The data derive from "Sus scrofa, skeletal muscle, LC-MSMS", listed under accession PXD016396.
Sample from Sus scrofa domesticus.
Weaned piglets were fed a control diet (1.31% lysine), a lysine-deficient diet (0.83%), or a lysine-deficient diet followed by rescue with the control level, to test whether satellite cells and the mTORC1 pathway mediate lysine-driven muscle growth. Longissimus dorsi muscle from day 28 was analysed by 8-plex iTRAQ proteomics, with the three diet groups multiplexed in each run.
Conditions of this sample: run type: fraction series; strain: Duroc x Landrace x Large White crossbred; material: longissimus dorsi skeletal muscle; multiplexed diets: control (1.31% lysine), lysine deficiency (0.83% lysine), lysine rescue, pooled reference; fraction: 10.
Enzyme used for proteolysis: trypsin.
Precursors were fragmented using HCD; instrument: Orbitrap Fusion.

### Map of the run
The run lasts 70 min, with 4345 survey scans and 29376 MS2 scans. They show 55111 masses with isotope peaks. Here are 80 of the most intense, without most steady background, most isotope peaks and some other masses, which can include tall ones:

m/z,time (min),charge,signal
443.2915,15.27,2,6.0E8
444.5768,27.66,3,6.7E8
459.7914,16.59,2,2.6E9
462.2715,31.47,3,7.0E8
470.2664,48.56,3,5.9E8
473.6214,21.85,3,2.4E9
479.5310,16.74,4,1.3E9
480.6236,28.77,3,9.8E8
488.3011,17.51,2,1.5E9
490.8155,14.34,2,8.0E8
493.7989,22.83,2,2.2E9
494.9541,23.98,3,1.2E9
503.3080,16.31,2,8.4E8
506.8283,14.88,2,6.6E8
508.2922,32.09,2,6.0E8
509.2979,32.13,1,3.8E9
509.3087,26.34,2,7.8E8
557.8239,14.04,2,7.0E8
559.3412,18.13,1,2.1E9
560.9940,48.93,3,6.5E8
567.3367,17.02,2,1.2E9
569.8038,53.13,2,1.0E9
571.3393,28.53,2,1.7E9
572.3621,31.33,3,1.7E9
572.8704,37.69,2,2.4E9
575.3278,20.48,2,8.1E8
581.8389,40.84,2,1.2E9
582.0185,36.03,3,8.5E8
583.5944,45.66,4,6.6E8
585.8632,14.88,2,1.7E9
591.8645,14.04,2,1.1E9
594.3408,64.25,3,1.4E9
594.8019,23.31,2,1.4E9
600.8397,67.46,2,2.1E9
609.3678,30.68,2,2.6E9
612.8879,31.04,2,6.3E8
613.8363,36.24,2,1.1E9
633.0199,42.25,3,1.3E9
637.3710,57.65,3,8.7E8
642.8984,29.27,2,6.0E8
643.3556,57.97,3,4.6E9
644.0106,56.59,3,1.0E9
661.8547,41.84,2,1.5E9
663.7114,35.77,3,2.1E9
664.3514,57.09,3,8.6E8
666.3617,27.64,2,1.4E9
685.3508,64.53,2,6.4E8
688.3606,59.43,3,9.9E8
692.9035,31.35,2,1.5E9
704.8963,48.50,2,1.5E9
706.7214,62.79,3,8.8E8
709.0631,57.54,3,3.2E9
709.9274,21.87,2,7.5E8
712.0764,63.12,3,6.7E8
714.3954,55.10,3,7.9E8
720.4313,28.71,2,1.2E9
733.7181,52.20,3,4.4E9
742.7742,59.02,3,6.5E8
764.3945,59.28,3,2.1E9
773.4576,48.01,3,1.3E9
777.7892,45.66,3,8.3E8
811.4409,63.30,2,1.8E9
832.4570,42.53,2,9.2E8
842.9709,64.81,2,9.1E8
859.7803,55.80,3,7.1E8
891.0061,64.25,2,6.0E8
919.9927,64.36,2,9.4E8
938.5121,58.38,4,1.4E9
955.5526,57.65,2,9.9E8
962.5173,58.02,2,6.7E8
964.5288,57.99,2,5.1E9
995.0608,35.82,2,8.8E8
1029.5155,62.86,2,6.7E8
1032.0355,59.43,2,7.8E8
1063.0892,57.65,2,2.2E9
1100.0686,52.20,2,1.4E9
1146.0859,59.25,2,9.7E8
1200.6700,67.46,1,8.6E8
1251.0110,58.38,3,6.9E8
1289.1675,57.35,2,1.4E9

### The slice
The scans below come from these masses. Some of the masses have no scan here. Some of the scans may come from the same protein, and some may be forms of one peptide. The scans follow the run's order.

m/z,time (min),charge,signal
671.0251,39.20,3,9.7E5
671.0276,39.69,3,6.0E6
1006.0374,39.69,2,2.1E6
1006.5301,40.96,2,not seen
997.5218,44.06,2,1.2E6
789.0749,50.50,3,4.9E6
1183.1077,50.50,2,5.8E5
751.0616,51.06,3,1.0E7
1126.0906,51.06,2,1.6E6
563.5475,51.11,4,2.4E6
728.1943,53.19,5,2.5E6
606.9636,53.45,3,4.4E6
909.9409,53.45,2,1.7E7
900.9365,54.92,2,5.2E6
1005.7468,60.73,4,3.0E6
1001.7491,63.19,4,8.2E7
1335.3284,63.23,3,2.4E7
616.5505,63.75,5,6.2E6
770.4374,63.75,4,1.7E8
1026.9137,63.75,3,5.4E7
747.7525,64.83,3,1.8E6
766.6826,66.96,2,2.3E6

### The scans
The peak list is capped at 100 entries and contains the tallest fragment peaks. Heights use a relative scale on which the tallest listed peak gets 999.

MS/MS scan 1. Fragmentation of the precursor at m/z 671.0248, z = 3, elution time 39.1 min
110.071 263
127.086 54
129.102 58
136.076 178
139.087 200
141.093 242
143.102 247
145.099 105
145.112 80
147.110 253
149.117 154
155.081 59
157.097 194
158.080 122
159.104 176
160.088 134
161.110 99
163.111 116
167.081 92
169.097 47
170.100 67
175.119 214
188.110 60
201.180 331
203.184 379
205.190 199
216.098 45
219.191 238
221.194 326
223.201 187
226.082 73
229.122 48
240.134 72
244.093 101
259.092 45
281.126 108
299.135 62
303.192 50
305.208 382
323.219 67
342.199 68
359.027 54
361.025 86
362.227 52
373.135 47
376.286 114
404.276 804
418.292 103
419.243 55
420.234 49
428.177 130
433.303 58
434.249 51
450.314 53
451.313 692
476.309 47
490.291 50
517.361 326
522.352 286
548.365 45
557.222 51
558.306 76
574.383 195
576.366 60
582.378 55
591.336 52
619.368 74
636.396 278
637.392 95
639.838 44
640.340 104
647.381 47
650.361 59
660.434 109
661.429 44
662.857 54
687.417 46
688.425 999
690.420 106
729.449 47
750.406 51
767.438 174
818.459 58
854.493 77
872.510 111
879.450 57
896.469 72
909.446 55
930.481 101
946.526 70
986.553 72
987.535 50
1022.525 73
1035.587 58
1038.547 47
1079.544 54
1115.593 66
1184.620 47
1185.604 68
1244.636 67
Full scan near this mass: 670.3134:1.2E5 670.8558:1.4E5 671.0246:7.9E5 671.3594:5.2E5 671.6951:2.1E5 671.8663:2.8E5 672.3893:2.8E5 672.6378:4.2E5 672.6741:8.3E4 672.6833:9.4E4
Sequence: [iTRAQ8plex]-VLGNPSNEEMNAK[iTRAQ8plex], probability 99%
What each peak is:
299.135,int. NPS
373.135,int. NEE
376.286,a1
404.276,b1
428.177,int. PSNE
433.303,y1-H2O
451.313,y1
517.361,b2
522.352,y2
574.383,b3
619.368,y3-NH3
636.396,y3
660.434,a4
688.425,b4
750.406,y4-NH3
767.438,y4
854.493,b6-H2O
872.510,b6
879.450,y5-NH3
896.469,y5
986.553,b7
1115.593,b8
1244.636,b9

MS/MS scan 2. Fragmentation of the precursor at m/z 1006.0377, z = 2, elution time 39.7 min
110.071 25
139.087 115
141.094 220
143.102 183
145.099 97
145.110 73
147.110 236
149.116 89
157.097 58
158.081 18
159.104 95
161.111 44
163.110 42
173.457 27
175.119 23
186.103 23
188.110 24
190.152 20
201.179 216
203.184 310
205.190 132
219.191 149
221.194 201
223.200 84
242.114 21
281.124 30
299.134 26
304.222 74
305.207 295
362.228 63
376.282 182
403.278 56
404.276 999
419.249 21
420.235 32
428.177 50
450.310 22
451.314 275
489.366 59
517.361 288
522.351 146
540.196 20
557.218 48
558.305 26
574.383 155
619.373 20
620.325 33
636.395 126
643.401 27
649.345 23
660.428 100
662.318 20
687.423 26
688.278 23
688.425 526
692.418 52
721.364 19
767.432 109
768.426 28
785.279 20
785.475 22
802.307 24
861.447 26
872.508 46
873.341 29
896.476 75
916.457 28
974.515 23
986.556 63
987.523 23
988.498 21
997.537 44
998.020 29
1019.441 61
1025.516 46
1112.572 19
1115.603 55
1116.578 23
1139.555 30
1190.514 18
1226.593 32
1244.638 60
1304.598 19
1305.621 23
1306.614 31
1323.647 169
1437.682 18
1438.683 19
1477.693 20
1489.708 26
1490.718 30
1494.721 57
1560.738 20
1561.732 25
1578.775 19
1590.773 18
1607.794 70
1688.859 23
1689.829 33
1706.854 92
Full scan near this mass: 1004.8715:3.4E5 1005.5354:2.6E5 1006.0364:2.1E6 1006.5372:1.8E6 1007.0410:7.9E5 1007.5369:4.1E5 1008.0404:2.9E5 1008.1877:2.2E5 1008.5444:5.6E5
The same neutral mass as scan 1, at another charge. Shared peaks include scan 1's b7, b8, b9, y1, y2, y3, y4 and y5.
Sequence: [iTRAQ8plex]-VLGNPSNEEMNAK[iTRAQ8plex], probability 99%
What each peak is:
281.124,int. NPS-H2O
299.134,int. NPS
376.282,a1
404.276,b1
428.177,int. PSNE
451.314,y1
489.366,a2
517.361,b2
522.351,y2
557.218,int. PSNEE
574.383,b3
619.373,y3-NH3
636.395,y3
660.428,a4
662.318,y9^2+
688.425,b4
767.432,y4
785.475,b5
872.508,b6
896.476,y5
986.556,b7
997.537,prec-NH3^2+
1025.516,y6
1115.603,b8
1139.555,y7
1226.593,y8
1244.638,b9
1305.621,y9-H2O
1306.614,y9-NH3
1323.647,y9
1437.682,y10
1438.683,y10 isotope
1477.693,y11-NH3
1489.708,b11
1490.718,b11 isotope
1494.721,y11
1560.738,b12
1561.732,b12 isotope
1590.773,y12-NH3
1607.794,y12

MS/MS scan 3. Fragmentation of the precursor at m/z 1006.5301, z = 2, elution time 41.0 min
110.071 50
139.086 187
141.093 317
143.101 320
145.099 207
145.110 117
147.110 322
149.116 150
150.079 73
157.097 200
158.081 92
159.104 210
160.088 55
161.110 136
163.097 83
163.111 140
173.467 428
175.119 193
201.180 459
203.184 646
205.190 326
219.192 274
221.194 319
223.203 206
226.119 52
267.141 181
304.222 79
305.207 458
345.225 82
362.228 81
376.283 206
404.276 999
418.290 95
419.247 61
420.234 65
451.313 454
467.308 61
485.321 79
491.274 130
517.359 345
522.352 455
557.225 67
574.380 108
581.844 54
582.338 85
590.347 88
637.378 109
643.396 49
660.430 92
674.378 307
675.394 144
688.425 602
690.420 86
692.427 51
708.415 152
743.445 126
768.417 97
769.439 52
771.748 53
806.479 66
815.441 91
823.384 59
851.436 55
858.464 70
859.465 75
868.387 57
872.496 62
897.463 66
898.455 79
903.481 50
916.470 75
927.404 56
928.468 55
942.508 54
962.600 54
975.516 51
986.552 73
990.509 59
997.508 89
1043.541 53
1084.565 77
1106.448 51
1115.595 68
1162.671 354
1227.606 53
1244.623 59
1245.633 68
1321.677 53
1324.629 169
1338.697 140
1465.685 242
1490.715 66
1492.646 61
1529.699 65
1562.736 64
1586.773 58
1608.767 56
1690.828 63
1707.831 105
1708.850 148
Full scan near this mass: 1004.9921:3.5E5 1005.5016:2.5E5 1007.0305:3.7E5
Compared with scan 2, this peptide measures about 0.98 Da heavier. The peaks in common include that scan's b3, b4, b6, b7, b8, b9, y1 and y2. Moved by the same mass: that scan's b11 to 1490.715, y3 to 637.378, y4 to 768.417, y5 to 897.463, y9 to 1324.629.
Sequence: [iTRAQ8plex]-VLGNPSNEEMN[Deamidated]AK[iTRAQ8plex], probability 99%
What each peak is:
376.283,a1
404.276,b1
451.313,y1
517.359,b2
522.352,y2
574.380,b3
637.378,y3
660.430,a4
688.425,b4
768.417,y4
872.496,b6
897.463,y5
986.552,b7
997.508,prec-H2O^2+
1115.595,b8
1227.606,b9-NH3
1244.623,b9
1245.633,b9 isotope
1324.629,y9
1490.715,b11
1608.767,y12

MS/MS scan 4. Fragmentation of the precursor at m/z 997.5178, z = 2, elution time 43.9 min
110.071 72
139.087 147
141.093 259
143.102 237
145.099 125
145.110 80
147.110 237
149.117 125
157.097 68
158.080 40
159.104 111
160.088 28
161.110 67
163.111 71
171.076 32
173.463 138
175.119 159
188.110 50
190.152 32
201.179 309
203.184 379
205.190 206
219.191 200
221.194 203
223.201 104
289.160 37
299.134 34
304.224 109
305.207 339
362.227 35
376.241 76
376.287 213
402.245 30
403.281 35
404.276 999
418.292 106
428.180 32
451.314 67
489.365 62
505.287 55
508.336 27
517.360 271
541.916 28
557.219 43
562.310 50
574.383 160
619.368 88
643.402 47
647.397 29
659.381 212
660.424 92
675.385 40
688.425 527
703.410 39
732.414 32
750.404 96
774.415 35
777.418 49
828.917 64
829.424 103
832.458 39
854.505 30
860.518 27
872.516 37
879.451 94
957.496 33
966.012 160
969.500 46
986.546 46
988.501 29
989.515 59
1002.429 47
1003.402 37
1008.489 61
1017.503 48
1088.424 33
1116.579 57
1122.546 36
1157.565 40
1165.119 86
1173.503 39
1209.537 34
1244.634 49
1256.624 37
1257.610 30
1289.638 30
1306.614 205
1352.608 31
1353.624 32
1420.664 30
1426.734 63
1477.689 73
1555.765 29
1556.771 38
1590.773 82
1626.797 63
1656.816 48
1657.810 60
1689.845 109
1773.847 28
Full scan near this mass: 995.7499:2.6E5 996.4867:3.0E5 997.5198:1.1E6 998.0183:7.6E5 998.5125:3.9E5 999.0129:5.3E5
Relative to scan 1, the neutral mass is about 17.03 Da lighter. Recurring here: that scan's b1, b2, b3, b4, b6, b7, b9 and y1. Moved by the same mass: scan 1's y3 to 619.368, y4 to 750.404, y5 to 879.451.
Sequence: [iTRAQ8plex]-VLGNPSNEEMN[Ammonia-loss]AK[iTRAQ8plex], probability 70%
What each peak is:
299.134,int. NPS
376.287,a1
404.276,b1
451.314,y1
489.365,a2
517.360,b2
557.219,int. PSNEE
574.383,b3
619.368,y3
688.425,b4
750.404,y4
854.505,b6-H2O
872.516,b6
879.451,y5
986.546,b7
988.501,prec-H2O^2+
1008.489,y6
1122.546,y7
1244.634,b9
1306.614,y9
1420.664,y10
1477.689,y11
1590.773,y12

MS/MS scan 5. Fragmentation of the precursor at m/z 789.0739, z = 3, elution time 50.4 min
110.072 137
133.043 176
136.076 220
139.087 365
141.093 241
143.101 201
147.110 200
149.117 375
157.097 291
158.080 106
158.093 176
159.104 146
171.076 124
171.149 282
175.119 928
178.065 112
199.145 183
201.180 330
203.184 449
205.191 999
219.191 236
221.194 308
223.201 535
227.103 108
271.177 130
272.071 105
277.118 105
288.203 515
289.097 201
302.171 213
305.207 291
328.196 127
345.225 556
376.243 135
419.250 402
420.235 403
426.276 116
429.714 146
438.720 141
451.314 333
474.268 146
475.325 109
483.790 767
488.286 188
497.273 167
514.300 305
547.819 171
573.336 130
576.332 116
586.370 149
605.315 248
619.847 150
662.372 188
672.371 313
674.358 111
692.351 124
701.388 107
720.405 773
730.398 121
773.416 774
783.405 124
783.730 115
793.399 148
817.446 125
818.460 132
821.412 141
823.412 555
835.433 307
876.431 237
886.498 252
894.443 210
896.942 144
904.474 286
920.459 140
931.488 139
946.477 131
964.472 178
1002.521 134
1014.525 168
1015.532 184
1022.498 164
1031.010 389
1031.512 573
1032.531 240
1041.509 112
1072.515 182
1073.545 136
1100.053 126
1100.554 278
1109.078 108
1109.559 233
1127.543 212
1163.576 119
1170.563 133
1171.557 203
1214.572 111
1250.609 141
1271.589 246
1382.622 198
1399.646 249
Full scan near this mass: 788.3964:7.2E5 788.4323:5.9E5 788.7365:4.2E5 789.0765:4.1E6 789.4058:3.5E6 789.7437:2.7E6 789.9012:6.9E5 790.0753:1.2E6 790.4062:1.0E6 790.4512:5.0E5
Sequence: [iTRAQ8plex]-NK[iTRAQ8plex]DQGSYEDFVEGLR, probability 99%
What each peak is:
136.076,imm Y
158.093,y1-NH3
175.119,y1
271.177,y2-NH3
288.203,y2
328.196,y3-NH3
345.225,y3
419.250,b1
426.276,b2^2+
474.268,y4
483.790,b3^2+
547.819,b4^2+
573.336,y5
576.332,b5^2+
619.847,b6^2+
701.388,b7^2+
720.405,y6
783.405,prec-NH3^3+
823.412,b9^2+
835.433,y7
896.942,b10^2+
946.477,b11^2+
964.472,y8
1031.010,b13-NH3^2+
1031.512,b13-NH3^2+ isotope
1127.543,y9
1214.572,y10
1271.589,y11
1382.622,y12-NH3
1399.646,y12

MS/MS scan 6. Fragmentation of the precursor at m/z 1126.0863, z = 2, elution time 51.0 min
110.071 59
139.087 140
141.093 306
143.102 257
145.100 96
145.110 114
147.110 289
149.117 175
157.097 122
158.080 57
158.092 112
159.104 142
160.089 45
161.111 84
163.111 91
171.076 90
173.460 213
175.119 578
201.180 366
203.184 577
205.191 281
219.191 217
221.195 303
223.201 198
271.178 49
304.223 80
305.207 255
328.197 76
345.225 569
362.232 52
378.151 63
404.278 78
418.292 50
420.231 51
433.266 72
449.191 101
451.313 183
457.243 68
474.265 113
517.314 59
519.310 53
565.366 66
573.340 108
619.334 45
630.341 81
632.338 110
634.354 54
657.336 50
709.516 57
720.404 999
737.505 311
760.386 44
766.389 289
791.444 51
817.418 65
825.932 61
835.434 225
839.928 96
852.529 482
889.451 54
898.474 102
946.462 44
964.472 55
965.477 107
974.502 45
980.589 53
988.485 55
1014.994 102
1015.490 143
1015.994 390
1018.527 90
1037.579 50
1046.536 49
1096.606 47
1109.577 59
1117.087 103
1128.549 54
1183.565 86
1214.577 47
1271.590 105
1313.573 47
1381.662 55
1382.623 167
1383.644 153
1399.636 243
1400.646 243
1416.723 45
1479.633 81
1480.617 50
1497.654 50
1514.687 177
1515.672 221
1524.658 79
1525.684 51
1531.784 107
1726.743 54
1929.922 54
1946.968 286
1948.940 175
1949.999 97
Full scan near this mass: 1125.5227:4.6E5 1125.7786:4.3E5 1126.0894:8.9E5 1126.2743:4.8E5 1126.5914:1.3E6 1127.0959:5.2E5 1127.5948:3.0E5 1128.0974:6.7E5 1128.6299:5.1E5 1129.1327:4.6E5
Compared with scan 5, this peptide measures about 114.04 Da lighter. The peaks in common include that scan's y4, y5, y6, y7, y8, y10, y11 and y12. Moved by the same mass, divided by the ion's charge: that scan's b9^2+ to 766.389 (b8^2+ here), b10^2+ to 839.928 (b9^2+ here), b11^2+ to 889.451 (b10^2+ here).
Sequence: [iTRAQ8plex]-K[iTRAQ8plex]DQGSYEDFVEGLR, probability 99%
What each peak is:
158.092,y1-NH3
175.119,y1
271.178,y2-NH3
328.197,y3-NH3
345.225,y3
457.243,y4-NH3
474.265,y4
573.340,y5
709.516,a1
720.404,y6
737.505,b1
766.389,b8^2+
817.418,y7-H2O
835.434,y7
839.928,b9^2+
852.529,b2
889.451,b10^2+
946.462,y8-H2O
964.472,y8
980.589,b3
1117.087,prec-H2O^2+
1214.577,y10
1271.590,y11
1381.662,y12-H2O
1382.623,y12-NH3
1399.636,y12
1400.646,y12 isotope
1497.654,y13-NH3
1514.687,y13
1531.784,b8
1946.968,b12-NH3

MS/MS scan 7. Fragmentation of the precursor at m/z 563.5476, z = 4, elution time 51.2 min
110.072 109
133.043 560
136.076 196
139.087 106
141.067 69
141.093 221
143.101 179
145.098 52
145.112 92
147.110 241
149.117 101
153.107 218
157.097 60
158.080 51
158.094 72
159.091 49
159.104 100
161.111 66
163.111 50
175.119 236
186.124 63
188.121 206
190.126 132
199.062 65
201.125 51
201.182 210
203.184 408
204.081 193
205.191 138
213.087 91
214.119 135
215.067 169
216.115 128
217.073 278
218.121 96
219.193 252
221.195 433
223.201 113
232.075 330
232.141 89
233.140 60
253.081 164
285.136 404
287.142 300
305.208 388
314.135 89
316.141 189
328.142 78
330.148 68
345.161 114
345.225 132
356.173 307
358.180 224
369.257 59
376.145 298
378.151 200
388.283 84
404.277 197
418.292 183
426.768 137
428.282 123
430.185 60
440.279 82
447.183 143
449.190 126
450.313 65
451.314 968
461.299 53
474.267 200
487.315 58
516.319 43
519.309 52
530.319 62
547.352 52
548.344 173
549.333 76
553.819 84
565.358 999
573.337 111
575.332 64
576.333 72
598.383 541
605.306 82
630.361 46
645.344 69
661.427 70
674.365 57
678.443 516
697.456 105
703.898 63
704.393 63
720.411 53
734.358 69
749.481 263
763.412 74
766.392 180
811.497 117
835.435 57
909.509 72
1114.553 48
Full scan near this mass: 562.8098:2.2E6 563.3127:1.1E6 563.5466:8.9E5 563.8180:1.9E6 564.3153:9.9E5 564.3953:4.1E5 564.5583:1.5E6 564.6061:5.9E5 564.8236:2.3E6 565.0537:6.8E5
Same neutral mass as scan 6, at another charge and at about the same time. The peaks in common include scan 6's b8^2+, y1, y3, y4, y5, y6 and y7.
Sequence: [iTRAQ8plex]-K[iTRAQ8plex]DQGSYEDFVEGLR, probability 90%
What each peak is:
136.076,imm Y
158.094,y1-NH3
175.119,y1
345.225,y3
369.257,b1^2+
426.768,b2^2+
474.267,y4
519.309,b4^2+
553.819,b5-H2O^2+
573.337,y5
720.411,y6
766.392,b8^2+
835.435,y7

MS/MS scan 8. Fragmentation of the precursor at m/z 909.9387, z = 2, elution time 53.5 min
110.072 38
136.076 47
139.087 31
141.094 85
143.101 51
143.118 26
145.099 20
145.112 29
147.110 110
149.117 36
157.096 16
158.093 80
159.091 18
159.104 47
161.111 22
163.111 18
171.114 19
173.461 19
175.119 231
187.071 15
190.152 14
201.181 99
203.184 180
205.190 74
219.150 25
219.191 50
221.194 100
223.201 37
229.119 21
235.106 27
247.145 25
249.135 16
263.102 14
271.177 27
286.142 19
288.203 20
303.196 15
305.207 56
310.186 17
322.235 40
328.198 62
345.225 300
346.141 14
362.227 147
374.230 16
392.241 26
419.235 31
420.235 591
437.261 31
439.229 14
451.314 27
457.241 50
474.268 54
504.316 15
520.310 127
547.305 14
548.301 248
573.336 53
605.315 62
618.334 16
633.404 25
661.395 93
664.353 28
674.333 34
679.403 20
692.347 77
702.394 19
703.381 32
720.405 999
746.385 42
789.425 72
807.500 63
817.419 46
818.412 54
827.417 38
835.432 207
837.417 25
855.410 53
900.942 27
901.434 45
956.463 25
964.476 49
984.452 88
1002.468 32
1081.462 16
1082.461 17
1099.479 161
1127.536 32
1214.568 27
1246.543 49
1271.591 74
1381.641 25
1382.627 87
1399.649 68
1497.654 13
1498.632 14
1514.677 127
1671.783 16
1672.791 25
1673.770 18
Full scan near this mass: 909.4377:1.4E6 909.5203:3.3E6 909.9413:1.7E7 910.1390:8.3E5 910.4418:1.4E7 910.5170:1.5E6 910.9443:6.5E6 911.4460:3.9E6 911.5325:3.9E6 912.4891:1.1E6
Against scan 6, the neutral mass is about 432.30 Da lighter. Shared peaks include that scan's y4, y5, y6, y7, y8, y10, y11 and y12. Shifted by that mass: that scan's b2 to 420.235 (b1 here), b3 to 548.301 (b2 here), b8 to 1099.479 (b7 here).
Sequence: [iTRAQ8plex]-DQGSYEDFVEGLR, probability 99%
What each peak is:
136.076,imm Y
143.118,int. GL-CO
158.093,y1-NH3
171.114,int. GL
175.119,y1
187.071,int. EG
219.150,int. FV-CO
229.119,int. VE
235.106,int. DF-CO
247.145,int. FV
263.102,int. DF
271.177,y2-NH3
286.142,int. VEG
288.203,y2
328.198,y3-NH3
345.225,y3
392.241,a1
420.235,b1
457.241,y4-NH3
474.268,y4
520.310,a2
548.301,b2
573.336,y5
605.315,b3
664.353,a4
674.333,b4-H2O
692.347,b4
702.394,y6-H2O
703.381,y6-NH3
720.405,y6
817.419,y7-H2O
818.412,y7-NH3
827.417,a5
835.432,y7
855.410,b5
900.942,prec-H2O^2+
901.434,prec-NH3^2+
956.463,a6
964.476,y8
984.452,b6
1081.462,b7-H2O
1082.461,b7-NH3
1099.479,b7
1127.536,y9
1214.568,y10
1246.543,b8
1271.591,y11
1381.641,y12-H2O
1382.627,y12-NH3
1399.649,y12
1514.677,b11-NH3

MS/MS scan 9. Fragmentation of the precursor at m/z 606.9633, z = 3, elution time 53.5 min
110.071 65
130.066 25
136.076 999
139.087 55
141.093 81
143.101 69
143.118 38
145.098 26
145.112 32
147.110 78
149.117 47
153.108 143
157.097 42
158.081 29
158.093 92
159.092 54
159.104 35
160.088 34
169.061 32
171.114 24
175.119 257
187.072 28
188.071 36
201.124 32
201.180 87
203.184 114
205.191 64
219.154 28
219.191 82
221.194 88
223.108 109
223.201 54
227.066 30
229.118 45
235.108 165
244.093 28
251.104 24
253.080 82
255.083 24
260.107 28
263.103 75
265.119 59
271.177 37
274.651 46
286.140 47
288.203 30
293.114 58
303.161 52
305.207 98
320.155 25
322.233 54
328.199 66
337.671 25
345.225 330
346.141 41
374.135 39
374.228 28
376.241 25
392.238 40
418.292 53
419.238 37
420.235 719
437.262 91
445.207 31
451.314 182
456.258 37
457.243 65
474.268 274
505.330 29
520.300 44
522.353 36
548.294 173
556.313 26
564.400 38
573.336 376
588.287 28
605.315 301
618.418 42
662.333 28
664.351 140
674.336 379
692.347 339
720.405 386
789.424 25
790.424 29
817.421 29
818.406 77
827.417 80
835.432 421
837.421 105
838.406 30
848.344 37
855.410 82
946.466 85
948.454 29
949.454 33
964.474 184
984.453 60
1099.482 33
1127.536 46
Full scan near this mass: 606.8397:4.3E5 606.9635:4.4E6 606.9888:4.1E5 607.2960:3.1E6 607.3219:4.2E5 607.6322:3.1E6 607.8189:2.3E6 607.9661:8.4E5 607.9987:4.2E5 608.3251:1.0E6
Same neutral mass as scan 8, in a different charge state and at about the same time. The peaks in common include that scan's y2, y3, y4, y5, y6, y7, y8 and y9.
Sequence: [iTRAQ8plex]-DQGSYEDFVEGLR, probability 99%
What each peak is:
136.076,imm Y
143.118,int. GL-CO
158.093,y1-NH3
169.061,int. EG-H2O
171.114,int. GL
175.119,y1
187.072,int. EG
201.124,int. VE-CO
223.108,int. SY-CO
229.118,int. VE
235.108,int. DF-CO
251.104,int. SY
263.103,int. DF
265.119,int. YE-CO
271.177,y2-NH3
286.140,int. VEG
288.203,y2
293.114,int. YE
328.199,y3-NH3
345.225,y3
420.235,b1
456.258,y4-H2O
457.243,y4-NH3
474.268,y4
520.300,a2
548.294,b2
556.313,y5-NH3
573.336,y5
588.287,b3-NH3
605.315,b3
674.336,b4-H2O
692.347,b4
720.405,y6
817.421,y7-H2O
818.406,y7-NH3
827.417,a5
835.432,y7
855.410,b5
946.466,y8-H2O
964.474,y8
984.453,b6
1099.482,b7
1127.536,y9

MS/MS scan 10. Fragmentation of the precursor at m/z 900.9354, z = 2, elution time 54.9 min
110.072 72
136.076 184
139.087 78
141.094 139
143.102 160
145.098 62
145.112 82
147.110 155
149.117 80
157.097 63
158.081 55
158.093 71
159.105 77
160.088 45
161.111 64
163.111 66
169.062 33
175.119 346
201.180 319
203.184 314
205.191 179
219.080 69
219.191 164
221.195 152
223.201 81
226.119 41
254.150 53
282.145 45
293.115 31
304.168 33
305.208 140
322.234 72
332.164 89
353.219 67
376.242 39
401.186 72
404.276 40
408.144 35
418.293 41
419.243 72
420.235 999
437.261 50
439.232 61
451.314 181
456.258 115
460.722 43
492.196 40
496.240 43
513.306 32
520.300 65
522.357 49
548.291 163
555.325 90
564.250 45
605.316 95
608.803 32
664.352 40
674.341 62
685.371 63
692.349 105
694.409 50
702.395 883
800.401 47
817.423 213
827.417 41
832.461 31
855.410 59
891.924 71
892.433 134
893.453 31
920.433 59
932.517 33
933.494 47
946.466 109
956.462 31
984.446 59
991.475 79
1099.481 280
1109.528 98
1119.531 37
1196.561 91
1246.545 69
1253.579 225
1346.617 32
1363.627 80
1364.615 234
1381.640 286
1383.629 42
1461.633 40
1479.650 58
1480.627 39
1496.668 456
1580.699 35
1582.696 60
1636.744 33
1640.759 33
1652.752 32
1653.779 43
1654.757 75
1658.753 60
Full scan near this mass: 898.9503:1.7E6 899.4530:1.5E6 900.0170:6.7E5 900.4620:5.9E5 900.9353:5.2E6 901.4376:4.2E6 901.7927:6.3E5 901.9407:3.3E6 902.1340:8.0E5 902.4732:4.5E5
Relative to scan 8, the neutral mass is about 18.01 Da lighter. Recurring here: scan 8's b2, b3, b4, b5, b6, b7, b8 and y1. Shifted by that mass: that scan's y4 to 456.258, y5 to 555.325, y6 to 702.395, y7 to 817.423, y8 to 946.466.
Sequence: [iTRAQ8plex]-DQGSYEDFVE[Dehydrated]GLR, probability 85%
What each peak is:
136.076,imm Y
158.093,y1-NH3
169.062,int. E[Dehydrated]G
175.119,y1
282.145,int. E[Dehydrated]GL
293.115,int. YE
420.235,b1
439.232,y4-NH3
456.258,y4
520.300,a2
548.291,b2
555.325,y5
605.316,b3
664.352,a4
674.341,b4-H2O
685.371,y6-NH3
692.349,b4
702.395,y6
800.401,y7-NH3
817.423,y7
827.417,a5
855.410,b5
891.924,prec-H2O^2+
892.433,prec-NH3^2+
946.466,y8
956.462,a6
984.446,b6
1099.481,b7
1109.528,y9
1196.561,y10
1246.545,b8
1253.579,y11
1363.627,y12-H2O
1364.615,y12-NH3
1381.640,y12
1496.668,b11-NH3

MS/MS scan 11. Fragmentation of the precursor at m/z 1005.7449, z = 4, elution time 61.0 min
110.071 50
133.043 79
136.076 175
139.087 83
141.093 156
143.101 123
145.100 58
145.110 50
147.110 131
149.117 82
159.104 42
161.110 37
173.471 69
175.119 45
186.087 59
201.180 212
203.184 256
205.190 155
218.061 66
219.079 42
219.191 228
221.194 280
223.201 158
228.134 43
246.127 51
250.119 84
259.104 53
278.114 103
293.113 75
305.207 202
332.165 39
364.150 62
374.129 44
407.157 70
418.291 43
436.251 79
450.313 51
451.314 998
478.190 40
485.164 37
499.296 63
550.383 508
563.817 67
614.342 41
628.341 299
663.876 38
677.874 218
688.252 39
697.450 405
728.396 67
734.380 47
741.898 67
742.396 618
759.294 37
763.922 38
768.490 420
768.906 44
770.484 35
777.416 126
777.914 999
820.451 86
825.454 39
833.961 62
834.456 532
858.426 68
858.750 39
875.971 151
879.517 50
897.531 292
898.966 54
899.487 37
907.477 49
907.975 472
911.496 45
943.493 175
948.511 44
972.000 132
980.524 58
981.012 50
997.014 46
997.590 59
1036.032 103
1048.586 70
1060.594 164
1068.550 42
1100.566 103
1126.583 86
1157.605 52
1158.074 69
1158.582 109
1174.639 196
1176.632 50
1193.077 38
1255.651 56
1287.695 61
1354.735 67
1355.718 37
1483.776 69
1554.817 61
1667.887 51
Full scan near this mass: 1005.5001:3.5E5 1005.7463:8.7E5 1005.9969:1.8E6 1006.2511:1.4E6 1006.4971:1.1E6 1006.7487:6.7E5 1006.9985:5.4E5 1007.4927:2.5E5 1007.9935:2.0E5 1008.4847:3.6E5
Sequence: [iTRAQ8plex]-MK[iTRAQ8plex]EEEVEALM[Oxidation]AGQEDSNGC[Carbamidomethyl]INYEAFVK[iTRAQ8plex], probability 99%
What each peak is:
133.043,imm C(cam)
136.076,imm Y
186.087,int. GQ
219.079,int. M[Oxidation]A
228.134,int. IN
250.119,int. NY-CO
259.104,int. SNG
278.114,int. NY
293.113,int. YE
332.165,int. ALM[Oxidation]
364.150,int. YEA
374.129,int. DSNG
436.251,b1
451.314,y1
478.190,int. NYEA
499.296,b3^2+
550.383,y2
563.817,b4^2+
628.341,b5^2+
677.874,b6^2+
697.450,y3
742.396,b7^2+
768.490,y4
768.906,b8-H2O^2+
777.914,b8^2+
825.454,b9-H2O^2+
834.456,b9^2+
879.517,y5-H2O
897.531,y5
898.966,b10-H2O^2+
907.975,b10^2+
943.493,b11^2+
972.000,b12^2+
997.590,b3
1036.032,b13^2+
1060.594,y6
1157.605,y7-NH3
1158.074,b15^2+
1158.582,b15^2+ isotope
1174.639,y7
1193.077,b16-NH3^2+
1354.735,b6
1483.776,b7
1554.817,b8
1667.887,b9

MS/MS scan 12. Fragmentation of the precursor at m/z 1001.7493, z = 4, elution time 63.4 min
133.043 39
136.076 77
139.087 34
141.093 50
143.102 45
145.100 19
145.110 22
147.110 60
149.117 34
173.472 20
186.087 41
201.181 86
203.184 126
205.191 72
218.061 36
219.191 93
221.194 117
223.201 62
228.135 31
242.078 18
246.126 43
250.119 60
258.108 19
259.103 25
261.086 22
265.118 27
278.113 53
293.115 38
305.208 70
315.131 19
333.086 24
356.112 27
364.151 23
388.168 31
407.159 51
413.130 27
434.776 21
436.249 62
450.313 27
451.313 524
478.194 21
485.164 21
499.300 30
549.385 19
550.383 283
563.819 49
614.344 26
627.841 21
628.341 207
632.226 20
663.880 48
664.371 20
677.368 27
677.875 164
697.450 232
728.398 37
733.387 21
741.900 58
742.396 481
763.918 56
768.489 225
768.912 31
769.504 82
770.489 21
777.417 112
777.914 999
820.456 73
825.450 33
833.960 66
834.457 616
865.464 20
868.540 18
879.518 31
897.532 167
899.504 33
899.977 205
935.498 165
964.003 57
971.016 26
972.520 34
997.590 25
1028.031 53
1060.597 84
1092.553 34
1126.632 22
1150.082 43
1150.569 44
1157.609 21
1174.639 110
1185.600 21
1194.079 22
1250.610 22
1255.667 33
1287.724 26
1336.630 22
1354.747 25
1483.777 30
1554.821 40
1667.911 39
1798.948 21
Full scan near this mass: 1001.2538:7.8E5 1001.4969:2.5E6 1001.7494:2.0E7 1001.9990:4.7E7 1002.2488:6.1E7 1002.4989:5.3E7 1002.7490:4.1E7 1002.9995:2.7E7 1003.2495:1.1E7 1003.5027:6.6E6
Against scan 11, this peptide measures about 15.98 Da lighter. The peaks in common include that scan's b9^2+, y1, y2, y3, y4, y5, y6 and y7. Moved by the same mass, divided by the ion's charge: scan 11's b10^2+ to 899.977, b11^2+ to 935.498, b12^2+ to 964.003, b13^2+ to 1028.031, b15^2+ to 1150.082.
Sequence: [iTRAQ8plex]-MK[iTRAQ8plex]EEEVEALMAGQEDSNGC[Carbamidomethyl]INYEAFVK[iTRAQ8plex], probability 99%
What each peak is:
133.043,imm C(cam)
136.076,imm Y
186.087,int. GQ
228.135,int. IN
250.119,int. NY-CO
258.108,int. QE
259.103,int. SNG
278.113,int. NY
315.131,int. GQE
364.151,int. YEA
434.776,b2^2+
436.249,b1
451.313,y1
478.194,int. NYEA
499.300,b3^2+
550.383,y2
563.819,b4^2+
628.341,b5^2+
677.875,b6^2+
697.450,y3
733.387,b7-H2O^2+
742.396,b7^2+
768.489,y4
768.912,b8-H2O^2+
777.914,b8^2+
825.450,b9-H2O^2+
834.457,b9^2+
868.540,b2
879.518,y5-H2O
897.532,y5
899.977,b10^2+
935.498,b11^2+
964.003,b12^2+
997.590,b3
1028.031,b13^2+
1060.597,y6
1092.553,b14^2+
1126.632,b4
1150.082,b15^2+
1157.609,y7-NH3
1174.639,y7
1250.610,b17^2+
1255.667,b5
1287.724,y8
1354.747,b6
1483.777,b7
1554.821,b8
1667.911,b9
1798.948,b10

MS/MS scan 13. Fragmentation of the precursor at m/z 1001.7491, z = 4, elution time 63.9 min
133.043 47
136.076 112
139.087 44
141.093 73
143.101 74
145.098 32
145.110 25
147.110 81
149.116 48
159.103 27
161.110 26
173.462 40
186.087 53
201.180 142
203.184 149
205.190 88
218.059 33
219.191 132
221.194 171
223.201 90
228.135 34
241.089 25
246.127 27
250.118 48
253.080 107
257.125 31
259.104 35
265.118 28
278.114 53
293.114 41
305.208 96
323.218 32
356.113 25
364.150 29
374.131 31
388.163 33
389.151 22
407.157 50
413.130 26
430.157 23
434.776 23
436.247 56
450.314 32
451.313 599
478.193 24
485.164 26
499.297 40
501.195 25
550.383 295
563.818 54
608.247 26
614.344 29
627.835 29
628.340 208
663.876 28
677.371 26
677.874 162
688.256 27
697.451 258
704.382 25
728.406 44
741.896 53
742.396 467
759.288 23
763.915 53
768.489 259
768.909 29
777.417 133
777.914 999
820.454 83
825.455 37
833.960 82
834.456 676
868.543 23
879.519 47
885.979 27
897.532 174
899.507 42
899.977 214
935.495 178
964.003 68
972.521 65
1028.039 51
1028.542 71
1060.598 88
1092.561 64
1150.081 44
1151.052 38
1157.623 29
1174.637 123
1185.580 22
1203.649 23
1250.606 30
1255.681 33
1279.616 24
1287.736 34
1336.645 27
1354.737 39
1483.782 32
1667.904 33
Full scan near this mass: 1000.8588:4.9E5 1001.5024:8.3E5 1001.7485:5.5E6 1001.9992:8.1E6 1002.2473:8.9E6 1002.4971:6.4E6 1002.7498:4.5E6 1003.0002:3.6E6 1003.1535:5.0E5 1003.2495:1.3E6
The same precursor as scan 12 and at about the same time. Shared peaks include that scan's y1, y2, y3, y4, y5, y6, y7 and y8.
Sequence: [iTRAQ8plex]-MK[iTRAQ8plex]EEEVEALMAGQEDSNGC[Carbamidomethyl]INYEAFVK[iTRAQ8plex], probability 99%
What each peak is:
133.043,imm C(cam)
136.076,imm Y
186.087,int. GQ
218.059,int. GC[Carbamidomethyl]
228.135,int. IN
250.118,int. NY-CO
257.125,int. AGQ
259.104,int. SNG
265.118,int. YE-CO
278.114,int. NY
293.114,int. YE
364.150,int. YEA
374.131,int. DSNG
388.163,int. C[Carbamidomethyl]IN
407.157,int. NYE
430.157,int. GQED
434.776,b2^2+
436.247,b1
451.313,y1
478.193,int. NYEA
499.297,b3^2+
550.383,y2
563.818,b4^2+
628.340,b5^2+
677.874,b6^2+
697.451,y3
742.396,b7^2+
768.489,y4
768.909,b8-H2O^2+
777.914,b8^2+
825.455,b9-H2O^2+
834.456,b9^2+
868.543,b2
879.519,y5-H2O
897.532,y5
899.977,b10^2+
935.495,b11^2+
964.003,b12^2+
1028.039,b13^2+
1028.542,b13^2+ isotope
1060.598,y6
1092.561,b14^2+
1150.081,b15^2+
1157.623,y7-NH3
1174.637,y7
1250.606,b17^2+
1255.681,b5
1287.736,y8
1354.737,b6
1483.782,b7
1667.904,b9

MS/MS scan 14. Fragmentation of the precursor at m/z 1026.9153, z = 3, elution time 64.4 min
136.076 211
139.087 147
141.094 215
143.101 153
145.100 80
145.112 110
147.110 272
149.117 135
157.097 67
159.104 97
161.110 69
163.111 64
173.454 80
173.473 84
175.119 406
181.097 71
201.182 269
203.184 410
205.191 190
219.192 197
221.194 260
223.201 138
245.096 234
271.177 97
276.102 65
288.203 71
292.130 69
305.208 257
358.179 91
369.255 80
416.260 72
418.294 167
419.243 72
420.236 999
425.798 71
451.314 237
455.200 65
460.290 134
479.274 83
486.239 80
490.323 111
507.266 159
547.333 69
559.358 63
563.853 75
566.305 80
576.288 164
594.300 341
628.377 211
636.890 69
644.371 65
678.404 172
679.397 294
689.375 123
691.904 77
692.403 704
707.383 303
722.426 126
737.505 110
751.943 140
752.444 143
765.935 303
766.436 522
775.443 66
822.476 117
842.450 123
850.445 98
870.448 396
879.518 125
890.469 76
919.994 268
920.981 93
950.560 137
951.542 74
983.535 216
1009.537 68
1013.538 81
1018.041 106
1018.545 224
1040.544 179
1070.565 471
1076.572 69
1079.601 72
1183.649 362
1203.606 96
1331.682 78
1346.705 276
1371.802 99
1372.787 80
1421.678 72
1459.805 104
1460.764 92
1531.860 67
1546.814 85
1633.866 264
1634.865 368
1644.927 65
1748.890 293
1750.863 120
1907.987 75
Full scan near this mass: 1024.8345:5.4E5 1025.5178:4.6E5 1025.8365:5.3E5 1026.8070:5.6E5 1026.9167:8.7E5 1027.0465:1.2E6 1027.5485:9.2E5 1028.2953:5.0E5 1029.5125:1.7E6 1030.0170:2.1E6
Sequence: [iTRAQ8plex]-K[iTRAQ8plex]IEFEQFLPM[Oxidation]LQAISNNK[iTRAQ8plex], probability 99%
What each peak is:
305.208,cleaved tag
369.255,b1^2+
425.798,b2^2+
451.314,y1
490.323,b3^2+
563.853,b4^2+
628.377,b5^2+
679.397,y3
692.403,b6^2+
737.505,b1
765.935,b7^2+
766.436,y4
822.476,b8^2+
879.518,y5
950.560,y6

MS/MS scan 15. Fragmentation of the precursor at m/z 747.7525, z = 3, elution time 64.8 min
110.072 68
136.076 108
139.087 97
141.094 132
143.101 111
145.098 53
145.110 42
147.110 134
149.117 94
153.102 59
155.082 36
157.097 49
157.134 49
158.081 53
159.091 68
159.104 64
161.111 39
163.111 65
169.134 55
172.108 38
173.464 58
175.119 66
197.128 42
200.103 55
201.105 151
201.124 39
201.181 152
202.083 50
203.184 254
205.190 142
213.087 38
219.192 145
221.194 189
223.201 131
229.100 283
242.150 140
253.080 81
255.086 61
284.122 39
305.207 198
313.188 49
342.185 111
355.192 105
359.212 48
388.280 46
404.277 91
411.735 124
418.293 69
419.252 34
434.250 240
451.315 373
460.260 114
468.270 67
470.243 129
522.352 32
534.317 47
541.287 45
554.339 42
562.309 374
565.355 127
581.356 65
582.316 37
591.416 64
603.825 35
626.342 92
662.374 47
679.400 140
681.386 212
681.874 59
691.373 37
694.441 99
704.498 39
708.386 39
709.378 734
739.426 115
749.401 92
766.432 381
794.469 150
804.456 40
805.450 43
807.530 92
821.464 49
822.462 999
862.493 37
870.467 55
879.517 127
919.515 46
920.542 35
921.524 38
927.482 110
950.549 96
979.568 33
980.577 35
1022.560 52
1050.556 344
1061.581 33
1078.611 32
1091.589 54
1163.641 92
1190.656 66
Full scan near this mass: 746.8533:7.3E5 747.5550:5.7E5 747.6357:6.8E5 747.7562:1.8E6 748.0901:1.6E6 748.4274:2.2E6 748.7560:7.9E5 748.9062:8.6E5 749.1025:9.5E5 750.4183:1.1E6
Relative to scan 14, the neutral mass is about 837.49 Da lighter. Recurring here: that scan's y1, y3, y4, y5 and y6.
Sequence: [iTRAQ8plex]-EQFLPMLQAISNNK[iTRAQ8plex], probability 99%
What each peak is:
172.108,int. QA-CO
200.103,int. QA
201.105,int. PM-CO
201.124,int. IS
202.083,int. SN
229.100,int. PM
242.150,int. LQ
313.188,int. LQA
342.185,int. LPM
434.250,b1
451.315,y1
470.243,int. PMLQ
534.317,a2
562.309,b2
565.355,y2
662.374,y3-NH3
679.400,y3
681.386,a3
691.373,b3-H2O
709.378,b3
749.401,y4-NH3
766.432,y4
794.469,a4
804.456,b4-H2O
822.462,b4
862.493,y5-NH3
879.517,y5
919.515,b5
950.549,y6
1022.560,a6
1050.556,b6
1061.581,y7-NH3
1078.611,y7
1163.641,b7

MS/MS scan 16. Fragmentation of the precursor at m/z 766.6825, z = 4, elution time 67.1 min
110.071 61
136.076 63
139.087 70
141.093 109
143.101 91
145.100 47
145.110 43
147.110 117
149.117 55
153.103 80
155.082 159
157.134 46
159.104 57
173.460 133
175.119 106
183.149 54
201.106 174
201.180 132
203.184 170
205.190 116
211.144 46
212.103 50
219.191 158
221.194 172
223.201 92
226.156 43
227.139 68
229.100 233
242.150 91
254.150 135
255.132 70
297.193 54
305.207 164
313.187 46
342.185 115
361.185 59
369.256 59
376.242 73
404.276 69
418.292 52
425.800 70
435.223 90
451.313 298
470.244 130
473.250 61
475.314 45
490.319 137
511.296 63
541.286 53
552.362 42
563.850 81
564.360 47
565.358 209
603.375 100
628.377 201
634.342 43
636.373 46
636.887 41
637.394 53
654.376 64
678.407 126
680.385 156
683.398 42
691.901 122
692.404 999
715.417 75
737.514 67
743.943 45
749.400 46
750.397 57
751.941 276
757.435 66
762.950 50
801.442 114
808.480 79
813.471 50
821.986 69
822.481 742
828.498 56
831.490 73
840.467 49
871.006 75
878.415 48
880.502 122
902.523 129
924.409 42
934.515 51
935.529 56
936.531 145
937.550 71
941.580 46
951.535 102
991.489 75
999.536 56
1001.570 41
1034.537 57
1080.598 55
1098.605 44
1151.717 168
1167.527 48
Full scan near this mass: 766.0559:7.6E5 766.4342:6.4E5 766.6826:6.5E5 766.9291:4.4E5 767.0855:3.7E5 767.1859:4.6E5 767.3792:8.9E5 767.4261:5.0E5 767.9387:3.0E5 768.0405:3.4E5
Against scan 14, this peptide measures about 15.02 Da lighter. Shared peaks include that scan's b1^2+, b2^2+, b3^2+, b4^2+, b5^2+, b6^2+, b8^2+ and y1.
Sequence: [iTRAQ8plex]-K[iTRAQ8plex]IEFEQFLPMLQAISN[Deamidated]NK[iTRAQ8plex], probability 95%
What each peak is:
313.187,int. LQA
342.185,int. LPM
369.256,b1^2+
425.800,b2^2+
451.313,y1
470.244,int. PMLQ
490.319,b3^2+
563.850,b4^2+
565.358,y2
628.377,b5^2+
680.385,y3
683.398,b6-H2O^2+
692.404,b6^2+
737.514,b1
749.400,y4-H2O
750.397,y4-NH3
757.435,b7-NH3^2+
813.471,b8-H2O^2+
822.481,b8^2+
871.006,b9^2+
880.502,y5
934.515,y6-NH3
936.531,b10^2+
951.535,y6
1034.537,y15-NH3^2+

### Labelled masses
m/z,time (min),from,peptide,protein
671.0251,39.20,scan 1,[iTRAQ8plex]-VLGNPSNEEMNAK[iTRAQ8plex],"Myosin light chain 1/3, skeletal muscle isoform (A0A4X1UWV2)"
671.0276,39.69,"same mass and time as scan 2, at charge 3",[iTRAQ8plex]-VLGNPSNEEMNAK[iTRAQ8plex],"Myosin light chain 1/3, skeletal muscle isoform (A0A4X1UWV2)"
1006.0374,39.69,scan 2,[iTRAQ8plex]-VLGNPSNEEMNAK[iTRAQ8plex],"Myosin light chain 1/3, skeletal muscle isoform (A0A4X1UWV2)"
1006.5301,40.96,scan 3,[iTRAQ8plex]-VLGNPSNEEMN[Deamidated]AK[iTRAQ8plex],"Myosin light chain 1/3, skeletal muscle isoform (A0A4X1UWV2)"
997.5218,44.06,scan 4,[iTRAQ8plex]-VLGNPSNEEMN[Ammonia-loss]AK[iTRAQ8plex] (uncertain),"Myosin light chain 1/3, skeletal muscle isoform (A0A4X1UWV2), if the peptide is right"
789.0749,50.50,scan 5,[iTRAQ8plex]-NK[iTRAQ8plex]DQGSYEDFVEGLR,"Myosin light chain 1/3, skeletal muscle isoform (A0A4X1UWV2)"
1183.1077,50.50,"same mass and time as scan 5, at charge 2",[iTRAQ8plex]-NK[iTRAQ8plex]DQGSYEDFVEGLR,"Myosin light chain 1/3, skeletal muscle isoform (A0A4X1UWV2)"
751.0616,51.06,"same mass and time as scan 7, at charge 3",[iTRAQ8plex]-K[iTRAQ8plex]DQGSYEDFVEGLR,"Myosin light chain 1/3, skeletal muscle isoform (A0A4X1UWV2)"
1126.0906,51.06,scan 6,[iTRAQ8plex]-K[iTRAQ8plex]DQGSYEDFVEGLR,"Myosin light chain 1/3, skeletal muscle isoform (A0A4X1UWV2)"
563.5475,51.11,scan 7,[iTRAQ8plex]-K[iTRAQ8plex]DQGSYEDFVEGLR,"Myosin light chain 1/3, skeletal muscle isoform (A0A4X1UWV2)"
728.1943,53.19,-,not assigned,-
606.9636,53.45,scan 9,[iTRAQ8plex]-DQGSYEDFVEGLR,"Myosin light chain 1/3, skeletal muscle isoform (A0A4X1UWV2)"
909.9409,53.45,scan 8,[iTRAQ8plex]-DQGSYEDFVEGLR,"Myosin light chain 1/3, skeletal muscle isoform (A0A4X1UWV2)"
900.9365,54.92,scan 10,[iTRAQ8plex]-DQGSYEDFVE[Dehydrated]GLR,"Myosin light chain 1/3, skeletal muscle isoform (A0A4X1UWV2)"
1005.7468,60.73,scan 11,[iTRAQ8plex]-MK[iTRAQ8plex]EEEVEALM[Oxidation]AGQEDSNGC[Carbamidomethyl]INYEAFVK[iTRAQ8plex],"Myosin light chain 1/3, skeletal muscle isoform (A0A4X1UWV2)"
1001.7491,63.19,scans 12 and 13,[iTRAQ8plex]-MK[iTRAQ8plex]EEEVEALMAGQEDSNGC[Carbamidomethyl]INYEAFVK[iTRAQ8plex],"Myosin light chain 1/3, skeletal muscle isoform (A0A4X1UWV2)"
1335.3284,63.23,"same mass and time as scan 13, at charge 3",[iTRAQ8plex]-MK[iTRAQ8plex]EEEVEALMAGQEDSNGC[Carbamidomethyl]INYEAFVK[iTRAQ8plex],"Myosin light chain 1/3, skeletal muscle isoform (A0A4X1UWV2)"
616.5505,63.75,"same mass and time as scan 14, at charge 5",[iTRAQ8plex]-K[iTRAQ8plex]IEFEQFLPM[Oxidation]LQAISNNK[iTRAQ8plex],"Myosin light chain 1/3, skeletal muscle isoform (A0A4X1UWV2)"
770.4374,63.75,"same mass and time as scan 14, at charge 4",[iTRAQ8plex]-K[iTRAQ8plex]IEFEQFLPM[Oxidation]LQAISNNK[iTRAQ8plex],"Myosin light chain 1/3, skeletal muscle isoform (A0A4X1UWV2)"
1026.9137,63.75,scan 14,[iTRAQ8plex]-K[iTRAQ8plex]IEFEQFLPM[Oxidation]LQAISNNK[iTRAQ8plex],"Myosin light chain 1/3, skeletal muscle isoform (A0A4X1UWV2)"
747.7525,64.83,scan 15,[iTRAQ8plex]-EQFLPMLQAISNNK[iTRAQ8plex],"Myosin light chain 1/3, skeletal muscle isoform (A0A4X1UWV2)"
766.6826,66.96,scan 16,[iTRAQ8plex]-K[iTRAQ8plex]IEFEQFLPMLQAISN[Deamidated]NK[iTRAQ8plex],"Myosin light chain 1/3, skeletal muscle isoform (A0A4X1UWV2)"

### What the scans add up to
- Scans 1, 2, 3, 5, 6, 7, 8, 9, 10, 11, 12, 13, 14, 15 and 16: 7 peptides of Myosin light chain 1/3, skeletal muscle isoform (A0A4X1UWV2). These scans cover residues 217-260 and 286-312 of its 317 residues. Scan 4 may belong here too.